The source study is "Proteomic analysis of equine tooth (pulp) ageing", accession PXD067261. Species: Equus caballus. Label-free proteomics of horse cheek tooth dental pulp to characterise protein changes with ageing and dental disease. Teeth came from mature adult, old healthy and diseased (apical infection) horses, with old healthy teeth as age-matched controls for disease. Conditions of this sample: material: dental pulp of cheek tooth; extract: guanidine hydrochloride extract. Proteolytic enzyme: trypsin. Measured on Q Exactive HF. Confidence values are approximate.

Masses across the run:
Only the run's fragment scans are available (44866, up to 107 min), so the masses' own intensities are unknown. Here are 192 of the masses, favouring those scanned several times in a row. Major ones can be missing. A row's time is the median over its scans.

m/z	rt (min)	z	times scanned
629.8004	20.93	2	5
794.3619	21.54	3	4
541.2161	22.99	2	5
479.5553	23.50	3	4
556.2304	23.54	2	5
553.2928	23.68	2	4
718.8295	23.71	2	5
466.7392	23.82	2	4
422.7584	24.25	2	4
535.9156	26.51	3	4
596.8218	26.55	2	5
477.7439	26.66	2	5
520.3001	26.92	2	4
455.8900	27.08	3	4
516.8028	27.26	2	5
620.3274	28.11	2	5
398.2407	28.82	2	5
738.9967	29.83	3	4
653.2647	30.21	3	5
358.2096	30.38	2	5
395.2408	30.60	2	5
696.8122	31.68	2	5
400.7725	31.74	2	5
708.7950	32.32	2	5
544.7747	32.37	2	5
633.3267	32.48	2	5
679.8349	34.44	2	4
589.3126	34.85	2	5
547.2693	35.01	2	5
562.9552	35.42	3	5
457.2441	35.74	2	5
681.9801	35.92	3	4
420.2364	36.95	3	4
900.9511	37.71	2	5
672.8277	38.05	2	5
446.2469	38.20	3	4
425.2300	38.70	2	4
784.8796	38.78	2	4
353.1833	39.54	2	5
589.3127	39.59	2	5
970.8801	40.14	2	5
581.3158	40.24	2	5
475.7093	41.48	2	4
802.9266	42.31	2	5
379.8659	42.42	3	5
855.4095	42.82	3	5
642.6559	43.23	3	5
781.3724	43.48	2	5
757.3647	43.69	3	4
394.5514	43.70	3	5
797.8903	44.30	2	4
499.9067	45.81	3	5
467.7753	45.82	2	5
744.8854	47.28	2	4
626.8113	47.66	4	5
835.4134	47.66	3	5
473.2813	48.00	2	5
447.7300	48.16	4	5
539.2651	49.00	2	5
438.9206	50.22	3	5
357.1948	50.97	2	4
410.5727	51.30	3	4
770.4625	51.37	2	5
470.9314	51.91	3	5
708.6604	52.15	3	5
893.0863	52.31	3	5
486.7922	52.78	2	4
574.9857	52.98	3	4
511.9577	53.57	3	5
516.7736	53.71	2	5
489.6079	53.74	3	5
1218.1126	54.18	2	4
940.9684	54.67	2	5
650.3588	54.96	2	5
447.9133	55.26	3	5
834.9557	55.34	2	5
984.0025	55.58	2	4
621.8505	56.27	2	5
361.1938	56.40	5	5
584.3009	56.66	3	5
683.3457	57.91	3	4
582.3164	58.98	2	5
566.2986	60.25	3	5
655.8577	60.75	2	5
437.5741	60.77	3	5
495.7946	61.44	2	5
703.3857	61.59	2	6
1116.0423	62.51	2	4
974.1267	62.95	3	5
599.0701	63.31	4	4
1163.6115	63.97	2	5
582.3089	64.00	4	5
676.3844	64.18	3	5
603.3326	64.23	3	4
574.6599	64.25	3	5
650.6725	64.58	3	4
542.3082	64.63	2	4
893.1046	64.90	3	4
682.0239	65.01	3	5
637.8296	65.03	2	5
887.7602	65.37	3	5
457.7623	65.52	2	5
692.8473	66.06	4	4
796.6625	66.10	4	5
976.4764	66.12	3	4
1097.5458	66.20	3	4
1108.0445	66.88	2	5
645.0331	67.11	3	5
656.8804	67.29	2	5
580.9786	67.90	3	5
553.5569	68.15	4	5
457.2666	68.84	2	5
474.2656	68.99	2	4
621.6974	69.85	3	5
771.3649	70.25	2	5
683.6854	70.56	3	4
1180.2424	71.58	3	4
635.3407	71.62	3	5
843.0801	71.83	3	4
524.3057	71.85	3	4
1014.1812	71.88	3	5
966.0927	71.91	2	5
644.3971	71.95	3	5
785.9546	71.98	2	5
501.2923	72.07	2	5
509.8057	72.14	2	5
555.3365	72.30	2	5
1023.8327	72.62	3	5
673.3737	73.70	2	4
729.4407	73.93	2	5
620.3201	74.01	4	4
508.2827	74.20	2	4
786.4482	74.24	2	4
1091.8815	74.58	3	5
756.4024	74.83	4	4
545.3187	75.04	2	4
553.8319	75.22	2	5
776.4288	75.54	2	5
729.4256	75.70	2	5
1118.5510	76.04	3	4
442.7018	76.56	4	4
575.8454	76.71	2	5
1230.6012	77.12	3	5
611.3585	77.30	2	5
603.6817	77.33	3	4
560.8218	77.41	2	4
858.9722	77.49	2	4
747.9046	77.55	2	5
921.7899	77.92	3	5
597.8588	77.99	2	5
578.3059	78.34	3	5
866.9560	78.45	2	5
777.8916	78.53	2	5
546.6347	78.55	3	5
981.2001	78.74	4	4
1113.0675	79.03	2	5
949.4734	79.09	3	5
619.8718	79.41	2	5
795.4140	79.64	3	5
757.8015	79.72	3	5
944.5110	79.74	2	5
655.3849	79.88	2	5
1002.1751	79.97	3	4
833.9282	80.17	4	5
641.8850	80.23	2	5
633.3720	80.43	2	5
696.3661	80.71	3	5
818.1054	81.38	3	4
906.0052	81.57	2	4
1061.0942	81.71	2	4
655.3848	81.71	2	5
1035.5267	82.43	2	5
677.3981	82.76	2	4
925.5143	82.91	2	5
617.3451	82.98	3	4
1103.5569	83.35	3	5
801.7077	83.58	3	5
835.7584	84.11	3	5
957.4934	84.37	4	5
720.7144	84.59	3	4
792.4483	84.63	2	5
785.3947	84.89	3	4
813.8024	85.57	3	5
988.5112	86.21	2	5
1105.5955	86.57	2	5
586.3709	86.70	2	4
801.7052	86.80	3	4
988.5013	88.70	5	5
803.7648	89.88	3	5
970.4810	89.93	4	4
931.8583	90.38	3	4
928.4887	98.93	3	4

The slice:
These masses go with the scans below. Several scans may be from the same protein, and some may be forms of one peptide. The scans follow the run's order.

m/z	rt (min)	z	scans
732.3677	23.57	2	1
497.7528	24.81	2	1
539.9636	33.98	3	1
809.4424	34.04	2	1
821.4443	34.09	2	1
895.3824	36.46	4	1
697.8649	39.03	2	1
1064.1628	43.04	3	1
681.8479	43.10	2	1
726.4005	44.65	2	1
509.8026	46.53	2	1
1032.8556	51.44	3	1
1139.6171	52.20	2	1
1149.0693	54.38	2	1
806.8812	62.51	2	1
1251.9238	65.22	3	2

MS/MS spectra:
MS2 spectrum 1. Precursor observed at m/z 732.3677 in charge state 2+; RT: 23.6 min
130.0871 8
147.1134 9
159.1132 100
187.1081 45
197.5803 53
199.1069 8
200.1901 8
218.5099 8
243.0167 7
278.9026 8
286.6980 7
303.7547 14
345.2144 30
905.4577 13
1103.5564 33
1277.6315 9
Fragment assignments: 130.0871 [y1-NH3], 147.1134 [y1], 159.1132 [a2], 187.1081 [b2], 199.1069 [internal PT], 345.2144 [y3], 905.4577 [y9], 1103.5564 [y11], 1277.6315 [y13]
Best candidate: SVSSPTSSSTPTPTK
Probability correct: 0.90
Other possibilities: none
From: Sperm antigen with calponin homology and coiled-coil domains 1 (SPECC1, F6R9E6)

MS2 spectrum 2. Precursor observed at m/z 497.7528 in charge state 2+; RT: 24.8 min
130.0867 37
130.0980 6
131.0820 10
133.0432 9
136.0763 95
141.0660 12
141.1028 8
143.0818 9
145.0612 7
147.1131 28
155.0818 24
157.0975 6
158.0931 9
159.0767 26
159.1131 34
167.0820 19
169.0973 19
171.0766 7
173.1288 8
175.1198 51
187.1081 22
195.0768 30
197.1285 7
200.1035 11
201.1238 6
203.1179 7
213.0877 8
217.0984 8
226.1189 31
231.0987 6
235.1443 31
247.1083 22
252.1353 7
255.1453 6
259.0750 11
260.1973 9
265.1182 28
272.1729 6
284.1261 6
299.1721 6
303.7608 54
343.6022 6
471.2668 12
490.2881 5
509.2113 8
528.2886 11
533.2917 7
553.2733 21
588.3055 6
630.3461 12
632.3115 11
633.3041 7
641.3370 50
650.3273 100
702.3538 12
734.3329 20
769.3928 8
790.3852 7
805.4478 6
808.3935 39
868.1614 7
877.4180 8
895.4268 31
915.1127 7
Fragment assignments: 158.0931 [y1-NH3], 159.1131 [a2], 169.0973 [b2-H2O], 175.1198 [y1], 187.1081 [b2], 226.1189 [b3-H2O], 553.2733 [y5], 632.3115 [y6-H2O], 633.3041 [y6-NH3], 650.3273 [y6], 790.3852 [y8-H2O], 808.3935 [y8], 877.4180 [y9-H2O], 895.4268 [y9]
Best candidate: VSGTPSSGFR
Probability correct: 0.99
Other possibilities: none
From: Neurofilament medium polypeptide (NEFM, F6ZB48)

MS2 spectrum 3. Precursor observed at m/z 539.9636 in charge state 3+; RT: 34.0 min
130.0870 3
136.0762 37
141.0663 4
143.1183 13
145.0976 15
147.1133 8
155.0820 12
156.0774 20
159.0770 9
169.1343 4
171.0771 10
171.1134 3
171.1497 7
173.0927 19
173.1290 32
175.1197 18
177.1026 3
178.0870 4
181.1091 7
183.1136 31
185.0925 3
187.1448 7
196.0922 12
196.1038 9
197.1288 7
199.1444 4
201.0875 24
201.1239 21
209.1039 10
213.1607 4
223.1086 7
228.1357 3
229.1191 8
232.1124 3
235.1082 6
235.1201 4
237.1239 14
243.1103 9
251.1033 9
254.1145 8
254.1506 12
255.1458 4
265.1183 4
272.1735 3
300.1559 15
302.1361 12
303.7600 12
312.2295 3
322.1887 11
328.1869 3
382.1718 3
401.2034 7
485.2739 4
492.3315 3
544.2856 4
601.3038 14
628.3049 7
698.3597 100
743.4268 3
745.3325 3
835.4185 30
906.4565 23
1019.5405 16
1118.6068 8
Fragment assignments: 141.0663 [internal SA-H2O], 145.0976 [internal TA-CO], 155.0820 [internal PG], 159.0770 [internal SA], 171.1497 [internal VV-CO], 173.0927 [internal TA], 173.1290 [a2], 175.1197 [y1], 181.1091 [internal AH-CO], 183.1136 [b2-H2O], 199.1444 [internal VV], 201.0875 [internal AE], 201.1239 [b2], 209.1039 [internal AH], 213.1607 [internal VL], 229.1191 [internal EV], 235.1201 [internal HP], 254.1506 [b3-H2O], 255.1458 [y2-NH3], 272.1735 [y2], 300.1559 [internal AEV], 302.1361 [internal TAE], 312.2295 [internal VVL], 322.1887 [internal LAH], 328.1869 [internal EVV], 401.2034 [b4], 544.2856 [y6], 601.3038 [y7], 698.3597 [y8], 835.4185 [y9], 906.4565 [y10], 1019.5405 [y11], 1118.6068 [y12]
Best candidate: VTAEVVLAHPGGGSAPR
Probability correct: 0.99
Other possibilities: none
From: Dolichyl-diphosphooligosaccharide--protein glycosyltransferase subunit 1 (RPN1, A0A3Q2HGV6)

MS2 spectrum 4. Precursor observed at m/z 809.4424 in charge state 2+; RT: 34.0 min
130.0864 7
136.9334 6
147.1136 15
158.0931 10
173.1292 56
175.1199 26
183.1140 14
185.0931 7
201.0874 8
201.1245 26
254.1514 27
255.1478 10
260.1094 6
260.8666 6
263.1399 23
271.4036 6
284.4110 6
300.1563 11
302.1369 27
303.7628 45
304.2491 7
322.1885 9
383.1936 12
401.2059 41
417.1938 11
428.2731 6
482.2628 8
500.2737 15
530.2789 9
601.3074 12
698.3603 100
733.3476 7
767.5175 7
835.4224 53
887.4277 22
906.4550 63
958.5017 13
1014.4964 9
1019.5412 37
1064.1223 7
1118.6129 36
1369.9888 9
Same neutral mass as scan 3, in a different charge state and at about the same time. Shared peaks include scan 3's b4, y1, y7, y8, y9, y10, y11 and y12.
Fragment assignments: 158.0931 [y1-NH3], 173.1292 [a2], 175.1199 [y1], 183.1140 [b2-H2O], 201.0874 [internal AE], 201.1245 [b2], 254.1514 [b3-H2O], 255.1478 [y2-NH3], 300.1563 [internal AEV], 302.1369 [internal TAE], 322.1885 [internal LAH], 383.1936 [b4-H2O], 401.2059 [b4], 482.2628 [b5-H2O], 500.2737 [b5], 601.3074 [y7], 698.3603 [y8], 835.4224 [y9], 906.4550 [y10], 1019.5412 [y11], 1118.6129 [y12]
Best candidate: VTAEVVLAHPGGGSAPR
Probability correct: 0.99
Other possibilities: none
From: Dolichyl-diphosphooligosaccharide--protein glycosyltransferase subunit 1 (RPN1, A0A3Q2HGV6)

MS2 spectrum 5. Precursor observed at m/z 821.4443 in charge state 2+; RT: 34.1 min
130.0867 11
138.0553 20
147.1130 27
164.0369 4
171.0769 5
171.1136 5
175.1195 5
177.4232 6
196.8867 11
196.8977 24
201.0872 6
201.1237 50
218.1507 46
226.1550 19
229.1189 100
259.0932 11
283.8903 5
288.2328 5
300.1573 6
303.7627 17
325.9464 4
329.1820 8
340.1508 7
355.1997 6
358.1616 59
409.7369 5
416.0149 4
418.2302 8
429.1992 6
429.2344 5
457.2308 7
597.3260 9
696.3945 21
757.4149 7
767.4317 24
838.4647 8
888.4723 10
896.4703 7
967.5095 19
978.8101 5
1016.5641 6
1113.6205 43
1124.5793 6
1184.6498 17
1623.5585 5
Fragment assignments: 130.0867 [y1-NH3], 147.1130 [y1], 171.1136 [internal VA], 201.0872 [internal AE], 201.1237 [a2], 218.1507 [y2], 226.1550 [internal PK], 229.1189 [b2], 259.0932 [internal EE], 300.1573 [internal EVA], 329.1820 [y3-H2O], 340.1508 [b3-H2O], 355.1997 [internal PKE], 358.1616 [b3], 418.2302 [y4], 429.1992 [internal EEVA], 429.2344 [a4], 457.2308 [b4], 597.3260 [internal PKEEL], 696.3945 [internal PKEELV], 888.4723 [y8], 1016.5641 [y9], 1113.6205 [y10], 1124.5793 [b10], 1184.6498 [y11]
Best candidate: VEEVAPKEELVAEAK via the M+1 peak
Probability correct: 0.99
Other possibilities: none
From: Neurofilament medium polypeptide (NEFM, F6ZB48)

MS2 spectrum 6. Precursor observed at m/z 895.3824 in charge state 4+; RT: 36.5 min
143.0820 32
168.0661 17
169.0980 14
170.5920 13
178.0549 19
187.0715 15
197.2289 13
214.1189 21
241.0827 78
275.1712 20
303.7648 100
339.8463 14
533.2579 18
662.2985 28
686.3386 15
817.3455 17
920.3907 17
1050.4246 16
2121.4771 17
Fragment assignments: 143.0820 [b2], 214.1189 [b3], 275.1712 [y3], 533.2579 [y5], 662.2985 [y6], 920.3907 [y8]
Best candidate: AAAPELKGEEEGEKEEEEGQEEEEEEEEEGAK via the M+2 peak
Probability correct: 0.50
Other possibilities: AAAPELKGEEEGEKEEEEGQ(deam)EEEEEEEEEGAK via the M+1 peak, probability 0.10; something else, probability 0.40
The 1 Da shift has two readings: isotope or deamidation.
From: Neurofilament medium polypeptide (NEFM, F6ZB48), if the peptide is right

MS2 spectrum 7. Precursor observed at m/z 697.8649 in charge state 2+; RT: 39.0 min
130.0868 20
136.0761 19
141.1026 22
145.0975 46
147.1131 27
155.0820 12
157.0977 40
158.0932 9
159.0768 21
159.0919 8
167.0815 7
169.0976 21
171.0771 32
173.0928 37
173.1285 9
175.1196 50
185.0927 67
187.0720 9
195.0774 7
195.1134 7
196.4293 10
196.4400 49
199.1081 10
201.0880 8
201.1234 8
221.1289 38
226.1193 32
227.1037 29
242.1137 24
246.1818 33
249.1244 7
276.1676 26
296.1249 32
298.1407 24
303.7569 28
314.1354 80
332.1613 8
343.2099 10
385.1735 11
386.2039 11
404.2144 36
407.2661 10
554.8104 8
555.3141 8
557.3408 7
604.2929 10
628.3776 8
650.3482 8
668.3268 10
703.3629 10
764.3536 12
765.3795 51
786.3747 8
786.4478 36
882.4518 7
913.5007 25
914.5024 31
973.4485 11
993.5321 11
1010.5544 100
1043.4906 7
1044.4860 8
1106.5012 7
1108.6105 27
Fragment assignments: 130.0868 [y1-NH3], 147.1131 [y1], 157.0977 [a2], 167.0815 [b2-H2O], 185.0927 [b2], 246.1818 [y2], 296.1249 [b3-H2O], 298.1407 [internal PEA], 314.1354 [b3], 385.1735 [b4], 407.2661 [internal PPLV], 604.2929 [y5], 650.3482 [internal PPLVNE], 668.3268 [internal PLVNED], 703.3629 [y6], 913.5007 [y8], 993.5321 [y9-NH3], 1010.5544 [y9]
Best candidate: SPEAPPLVNEDVK
Probability correct: 0.99
Other possibilities: none
From: Dolichyl-diphosphooligosaccharide--protein glycosyltransferase subunit 1 (RPN1, A0A3Q2HGV6)

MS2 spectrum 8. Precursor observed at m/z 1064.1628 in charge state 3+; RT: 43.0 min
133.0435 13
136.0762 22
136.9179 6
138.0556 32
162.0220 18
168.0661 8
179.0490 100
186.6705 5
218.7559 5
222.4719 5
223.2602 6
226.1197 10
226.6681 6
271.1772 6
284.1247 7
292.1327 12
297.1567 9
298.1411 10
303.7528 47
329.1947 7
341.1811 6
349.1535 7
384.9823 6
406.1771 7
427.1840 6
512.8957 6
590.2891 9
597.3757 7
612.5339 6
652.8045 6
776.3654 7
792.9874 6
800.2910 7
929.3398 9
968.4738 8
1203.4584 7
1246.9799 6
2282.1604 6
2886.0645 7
Fragment assignments: 133.0435 [immonium C(cam)], 136.0762 [immonium Y], 179.0490 [y1], 284.1247 [internal PEG], 292.1327 [y2], 297.1567 [internal PQA], 298.1411 [internal PAE], 341.1811 [internal PAAT], 349.1535 [y3], 406.1771 [y4], 427.1840 [internal PAEE], 597.3757 [b6]
Best candidate: KKPAATPQATPEGTTAAPAEEEEDEYAGGLC(cam) via the M+1 peak
Probability correct: 0.60
Other possibilities: something else, probability 0.40
From: Gamma-soluble NSF attachment protein (NAPG, A0A9L0R669), if the peptide is right

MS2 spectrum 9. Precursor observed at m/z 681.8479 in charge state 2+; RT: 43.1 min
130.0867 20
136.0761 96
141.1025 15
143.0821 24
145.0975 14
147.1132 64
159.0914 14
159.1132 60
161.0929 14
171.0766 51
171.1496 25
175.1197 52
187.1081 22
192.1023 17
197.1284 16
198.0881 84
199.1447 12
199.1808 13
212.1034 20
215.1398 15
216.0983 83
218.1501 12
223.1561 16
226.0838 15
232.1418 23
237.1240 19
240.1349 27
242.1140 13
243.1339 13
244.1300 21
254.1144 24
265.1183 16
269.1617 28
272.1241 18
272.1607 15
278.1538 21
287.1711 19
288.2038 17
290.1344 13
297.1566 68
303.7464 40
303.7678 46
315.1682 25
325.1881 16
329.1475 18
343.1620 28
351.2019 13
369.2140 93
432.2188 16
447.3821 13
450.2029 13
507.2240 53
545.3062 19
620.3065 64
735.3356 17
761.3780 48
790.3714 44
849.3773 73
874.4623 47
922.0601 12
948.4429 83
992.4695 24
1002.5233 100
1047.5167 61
Fragment assignments: 161.0929 [a2], 171.0766 [b2-H2O], 175.1197 [y1], 232.1418 [y2], 272.1241 [b3-H2O], 272.1607 [internal AIS], 290.1344 [b3], 343.1620 [b4-H2O], 432.2188 [y4], 545.3062 [y5], 761.3780 [y7], 874.4623 [y8], 1002.5233 [b11]
Best candidate: TSTAGAISELAEGR
Probability correct: 0.99
Other possibilities: none
From: Sperm antigen with calponin homology and coiled-coil domains 1 (SPECC1, F6R9E6)
Likely interfering peptide: GASVVVNDLGGDMK [z=2] - 147.1132 [y1], 216.0983 [b3], 278.1538 [y2], 315.1682 [b4], 450.2029 [y4], 507.2240 [y5], 620.3065 [y6], 735.3356 [y7], 849.3773 [y8], 948.4429 [y9], 1047.5167 [y10]

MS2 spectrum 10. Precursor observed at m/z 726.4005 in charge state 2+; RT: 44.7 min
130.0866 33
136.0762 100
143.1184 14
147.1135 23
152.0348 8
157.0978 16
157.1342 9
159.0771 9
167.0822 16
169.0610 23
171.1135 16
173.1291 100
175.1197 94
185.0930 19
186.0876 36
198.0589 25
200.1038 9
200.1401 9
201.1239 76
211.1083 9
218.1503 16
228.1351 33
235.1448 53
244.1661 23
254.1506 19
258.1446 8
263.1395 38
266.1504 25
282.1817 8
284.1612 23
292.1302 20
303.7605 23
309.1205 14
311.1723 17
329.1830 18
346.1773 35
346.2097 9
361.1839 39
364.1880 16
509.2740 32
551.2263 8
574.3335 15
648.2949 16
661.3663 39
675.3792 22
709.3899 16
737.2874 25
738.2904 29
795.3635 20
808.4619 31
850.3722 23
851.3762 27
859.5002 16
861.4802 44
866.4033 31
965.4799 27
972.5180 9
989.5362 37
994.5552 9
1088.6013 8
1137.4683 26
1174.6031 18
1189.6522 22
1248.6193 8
Fragment assignments: 136.0762 [immonium Y], 175.1197 [y1], 235.1448 [a2], 258.1446 [internal ISG], 263.1395 [b2], 311.1723 [internal TVQ-H2O], 329.1830 [internal TVQ], 346.1773 [b3-H2O], 364.1880 [b3], 574.3335 [y6], 661.3663 [y7], 861.4802 [y9], 972.5180 [y10-NH3], 989.5362 [y10], 1088.6013 [y11], 1189.6522 [y12]
Best candidate: YVTVQSISGTGALR
Probability correct: 0.99
Other possibilities: none
From: Aspartate aminotransferase, mitochondrial (GOT2, P08907)
Likely interfering peptide: TTPSVVAFTADGER [z=2] - 361.1839 [y3], 648.2949 [y6], 795.3635 [y7], 866.4033 [y8], 1248.6193 [y12]

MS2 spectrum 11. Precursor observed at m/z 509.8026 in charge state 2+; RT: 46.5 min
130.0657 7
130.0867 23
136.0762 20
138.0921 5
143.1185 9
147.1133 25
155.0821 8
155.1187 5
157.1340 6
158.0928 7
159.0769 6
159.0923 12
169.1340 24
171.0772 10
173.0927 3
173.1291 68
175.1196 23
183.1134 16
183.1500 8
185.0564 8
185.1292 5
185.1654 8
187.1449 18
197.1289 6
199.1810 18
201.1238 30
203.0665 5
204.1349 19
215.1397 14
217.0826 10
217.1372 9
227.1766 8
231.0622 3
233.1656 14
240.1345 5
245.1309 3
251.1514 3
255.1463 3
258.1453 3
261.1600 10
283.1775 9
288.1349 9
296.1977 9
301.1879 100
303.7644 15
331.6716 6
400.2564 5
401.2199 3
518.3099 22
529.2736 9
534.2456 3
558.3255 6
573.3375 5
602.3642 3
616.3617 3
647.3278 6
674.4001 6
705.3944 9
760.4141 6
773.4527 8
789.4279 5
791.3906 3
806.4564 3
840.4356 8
Fragment assignments: 130.0867 [y1-NH3], 147.1133 [y1], 155.0821 [internal PG], 159.0769 [internal SA], 169.1340 [internal VP-CO], 173.1291 [a2], 183.1134 [b2-H2O], 187.1449 [internal TL-CO], 197.1289 [internal VP], 201.1238 [b2], 204.1349 [y2], 215.1397 [internal TL], 233.1656 [internal LF-CO], 240.1345 [internal SAV-H2O], 258.1453 [internal SAV], 261.1600 [internal LF], 283.1775 [y3-H2O], 296.1977 [b3-H2O], 301.1879 [y3], 400.2564 [y4], 558.3255 [y6], 705.3944 [y7]
Best candidate: VTLFSAVPGK
Probability correct: 0.99
Other possibilities: none
From: Acyl-coenzyme A thioesterase 13 (ACOT13, A0A3Q2HGG3)

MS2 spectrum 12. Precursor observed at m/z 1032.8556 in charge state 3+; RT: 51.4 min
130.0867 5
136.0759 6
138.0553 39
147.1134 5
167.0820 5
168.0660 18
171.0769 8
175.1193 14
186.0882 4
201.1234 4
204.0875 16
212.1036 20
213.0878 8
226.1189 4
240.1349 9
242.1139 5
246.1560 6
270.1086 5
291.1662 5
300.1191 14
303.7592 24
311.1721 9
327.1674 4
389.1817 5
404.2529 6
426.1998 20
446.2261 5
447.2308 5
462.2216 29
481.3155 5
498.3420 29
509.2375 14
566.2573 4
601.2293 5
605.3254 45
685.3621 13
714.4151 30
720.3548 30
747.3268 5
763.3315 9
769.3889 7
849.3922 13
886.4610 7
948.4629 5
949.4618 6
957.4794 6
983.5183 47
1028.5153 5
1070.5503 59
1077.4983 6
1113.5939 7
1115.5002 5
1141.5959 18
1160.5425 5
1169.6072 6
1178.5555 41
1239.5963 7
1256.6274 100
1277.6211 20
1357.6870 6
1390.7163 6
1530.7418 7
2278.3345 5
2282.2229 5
Fragment assignments: 175.1193 [y1], 242.1139 [internal SPG], 270.1086 [internal PGD], 311.1721 [internal PNV], 426.1998 [internal DPNV], 481.3155 [y4-NH3], 498.3420 [y4], 685.3621 [b6], 714.4151 [y6], 886.4610 [y8], 957.4794 [b9], 983.5183 [y9], 1028.5153 [b10], 1070.5503 [y10], 1141.5959 [b11], 1169.6072 [y11], 1239.5963 [b12-NH3], 1256.6274 [b12], 1357.6870 [y13]
Best candidate: RTLNAEGTNALDPNVDGTSVSPGDSEPLIR via the M+1 peak
Probability correct: 0.85
Other possibilities: something else, probability 0.15
From: Sperm antigen with calponin homology and coiled-coil domains 1 (SPECC1, F6R9E6)

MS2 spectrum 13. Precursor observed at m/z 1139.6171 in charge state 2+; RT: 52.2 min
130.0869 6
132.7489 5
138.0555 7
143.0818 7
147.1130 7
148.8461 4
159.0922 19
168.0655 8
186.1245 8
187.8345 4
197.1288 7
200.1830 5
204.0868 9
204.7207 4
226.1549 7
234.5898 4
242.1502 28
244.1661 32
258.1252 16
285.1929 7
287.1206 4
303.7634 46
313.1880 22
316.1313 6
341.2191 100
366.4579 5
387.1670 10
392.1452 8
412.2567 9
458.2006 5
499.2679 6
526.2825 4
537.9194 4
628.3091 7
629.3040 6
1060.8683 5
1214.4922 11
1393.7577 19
Fragment assignments: 130.0869 [y1-NH3], 143.0818 [b2], 147.1130 [y1], 159.0922 [immonium W], 186.1245 [internal GK], 197.1288 [internal PV], 226.1549 [y2-H2O], 242.1502 [b3], 244.1661 [y2], 258.1252 [internal AW], 285.1929 [a4], 313.1880 [b4], 316.1313 [internal WE], 341.2191 [y3], 387.1670 [internal AWE], 412.2567 [y4], 499.2679 [b5], 628.3091 [b6], 1393.7577 [y13]
Best candidate: AAVAWEAGKPVSIEEVEVAPPK via the M+1 peak
Probability correct: 0.90
Other possibilities: none
From: Alcohol dehydrogenase class-3 (ADH5, P19854)

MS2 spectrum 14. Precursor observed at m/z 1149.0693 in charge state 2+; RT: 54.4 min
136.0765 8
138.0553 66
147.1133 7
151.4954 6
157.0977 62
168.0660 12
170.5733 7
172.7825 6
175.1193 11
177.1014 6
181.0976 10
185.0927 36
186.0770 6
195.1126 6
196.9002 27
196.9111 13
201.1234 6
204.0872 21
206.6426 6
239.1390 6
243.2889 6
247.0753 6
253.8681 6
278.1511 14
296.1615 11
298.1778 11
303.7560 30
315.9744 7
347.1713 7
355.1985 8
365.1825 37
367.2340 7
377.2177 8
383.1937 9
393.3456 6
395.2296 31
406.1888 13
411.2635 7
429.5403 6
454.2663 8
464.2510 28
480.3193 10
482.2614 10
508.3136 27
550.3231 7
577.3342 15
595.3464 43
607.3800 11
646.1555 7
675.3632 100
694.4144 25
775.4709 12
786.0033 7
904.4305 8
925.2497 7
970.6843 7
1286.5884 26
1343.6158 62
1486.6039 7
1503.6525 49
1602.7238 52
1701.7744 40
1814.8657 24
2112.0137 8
Fragment assignments: 157.0977 [a2], 175.1193 [y1], 185.0927 [b2], 195.1126 [internal PP], 201.1234 [internal TV], 278.1511 [internal PPT-H2O], 296.1615 [internal PPT], 298.1778 [internal PTV], 355.1985 [a4], 365.1825 [b4-H2O], 383.1937 [b4], 395.2296 [internal PPTV], 406.1888 [y3], 411.2635 [internal PTVL], 454.2663 [a5], 464.2510 [b5-H2O], 482.2614 [b5], 508.3136 [internal PPTVL], 577.3342 [b6-H2O], 595.3464 [b6], 607.3800 [internal PPTVLV], 675.3632 [y6], 694.4144 [b7], 775.4709 [b8-H2O], 904.4305 [y9], 1286.5884 [y13], 1343.6158 [y14], 1486.6039 [y15-NH3], 1503.6525 [y15], 1602.7238 [y16], 1701.7744 [y17], 1814.8657 [y18]
Best candidate: SPPTVLVVC(cam)GPGNNGGDGLVC(cam)AR via the M+1 peak
Probability correct: 0.99
Other possibilities: none
From: NAD(P)H-hydrate epimerase (NAXE, A0A3Q2LNW9)

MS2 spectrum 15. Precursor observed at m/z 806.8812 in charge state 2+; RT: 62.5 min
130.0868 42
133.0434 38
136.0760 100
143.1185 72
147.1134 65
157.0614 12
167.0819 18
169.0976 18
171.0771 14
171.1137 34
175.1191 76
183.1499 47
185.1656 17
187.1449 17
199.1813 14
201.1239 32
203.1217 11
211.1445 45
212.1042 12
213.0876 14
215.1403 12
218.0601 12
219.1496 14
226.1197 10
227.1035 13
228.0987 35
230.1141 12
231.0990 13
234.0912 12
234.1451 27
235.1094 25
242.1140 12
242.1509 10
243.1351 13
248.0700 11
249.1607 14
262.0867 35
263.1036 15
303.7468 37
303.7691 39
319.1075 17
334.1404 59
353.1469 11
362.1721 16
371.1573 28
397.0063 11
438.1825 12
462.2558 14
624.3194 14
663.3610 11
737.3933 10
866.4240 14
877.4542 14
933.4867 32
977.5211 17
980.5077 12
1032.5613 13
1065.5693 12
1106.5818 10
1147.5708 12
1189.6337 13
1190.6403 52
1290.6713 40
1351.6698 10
Fragment assignments: 130.0868 [y1-NH3], 133.0434 [immonium C(cam)], 147.1134 [y1], 234.0912 [a2], 234.1451 [y2], 262.0867 [b2], 319.1075 [b3], 462.2558 [y4], 933.4867 [y9], 1032.5613 [y10], 1147.5708 [y11], 1351.6698 [y13]
Best candidate: TC(cam)GFDVTGALEDISK
Probability correct: 0.99
Other possibilities: none
From: Aspartate aminotransferase, mitochondrial (GOT2, P08907)

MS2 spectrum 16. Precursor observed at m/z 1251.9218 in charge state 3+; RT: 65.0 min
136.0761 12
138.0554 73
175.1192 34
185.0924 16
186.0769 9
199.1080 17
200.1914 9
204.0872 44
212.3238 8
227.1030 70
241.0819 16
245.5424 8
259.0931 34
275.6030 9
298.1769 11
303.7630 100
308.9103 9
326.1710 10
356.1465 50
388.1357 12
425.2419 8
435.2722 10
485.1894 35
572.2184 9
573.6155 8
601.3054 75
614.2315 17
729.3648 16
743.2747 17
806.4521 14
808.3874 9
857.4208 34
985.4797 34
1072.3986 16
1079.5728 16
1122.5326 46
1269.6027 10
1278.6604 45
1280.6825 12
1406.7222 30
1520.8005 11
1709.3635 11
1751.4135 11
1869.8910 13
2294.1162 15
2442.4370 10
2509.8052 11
Fragment assignments: 175.1192 [y1], 185.0924 [b2-H2O], 298.1769 [b3-H2O], 326.1710 [internal PEV], 356.1465 [internal PEE], 388.1357 [internal EEE], 425.2419 [internal PEVV], 485.1894 [internal PEEE], 601.3054 [y6], 614.2315 [internal PEEEE], 729.3648 [y8], 743.2747 [internal PEEEEE], 857.4208 [y9], 985.4797 [y10], 1122.5326 [y11], 1269.6027 [y12]
Best candidate: TTIPEEEEEEEAAPEVVVEEELFHQQGAPGASNR via the M+3 peak
Probability correct: 0.60
Other possibilities: something else, probability 0.40
From: Lamin-B1 (LMNB1, F6UCU8), if the peptide is right

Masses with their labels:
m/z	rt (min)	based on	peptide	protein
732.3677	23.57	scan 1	SVSSPTSSSTPTPTK	SPECC1
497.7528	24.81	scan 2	VSGTPSSGFR	NEFM
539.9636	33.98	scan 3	VTAEVVLAHPGGGSAPR	RPN1
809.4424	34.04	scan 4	VTAEVVLAHPGGGSAPR	RPN1
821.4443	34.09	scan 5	VEEVAPKEELVAEAK via the M+1 peak	NEFM
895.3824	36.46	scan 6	AAAPELKGEEEGEKEEEEGQEEEEEEEEEGAK via the M+2 peak (uncertain)	NEFM, if the peptide is right
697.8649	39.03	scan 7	SPEAPPLVNEDVK	RPN1
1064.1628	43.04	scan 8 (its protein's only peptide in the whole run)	KKPAATPQATPEGTTAAPAEEEEDEYAGGLC(cam) via the M+1 peak (uncertain)	NAPG, if the peptide is right (rests on one peptide)
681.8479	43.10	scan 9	TSTAGAISELAEGR	SPECC1
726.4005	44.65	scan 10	YVTVQSISGTGALR	GOT2
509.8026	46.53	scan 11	VTLFSAVPGK	ACOT13
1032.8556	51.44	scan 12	RTLNAEGTNALDPNVDGTSVSPGDSEPLIR via the M+1 peak	SPECC1
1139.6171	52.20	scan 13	AAVAWEAGKPVSIEEVEVAPPK via the M+1 peak	ADH5
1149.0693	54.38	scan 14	SPPTVLVVC(cam)GPGNNGGDGLVC(cam)AR via the M+1 peak	NAXE
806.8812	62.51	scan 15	TC(cam)GFDVTGALEDISK	GOT2
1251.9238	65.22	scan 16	TTIPEEEEEEEAAPEVVVEEELFHQQGAPGASNR via the M+3 peak (uncertain)	LMNB1, if the peptide is right

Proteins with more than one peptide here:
- Scans 1, 9 and 12: 3 peptides of Sperm antigen with calponin homology and coiled-coil domains 1 (SPECC1, F6R9E6). These scans cover residues 125-138, 180-194 and 247-276 of its 1108 residues.
- Scans 2 and 5: 2 peptides of Neurofilament medium polypeptide (NEFM, F6ZB48). These scans cover residues 27-36 and 594-608 of its 853 residues. Scan 6 may belong here too.
- Scans 3, 4 and 7: 2 peptides of Dolichyl-diphosphooligosaccharide--protein glycosyltransferase subunit 1 (RPN1, A0A3Q2HGV6). These scans cover residues 27-39 and 51-67 of its 625 residues.
- Scans 10 and 15: 2 peptides of Aspartate aminotransferase, mitochondrial (GOT2, P08907). These scans cover residues 97-110 and 157-171 of its 401 residues.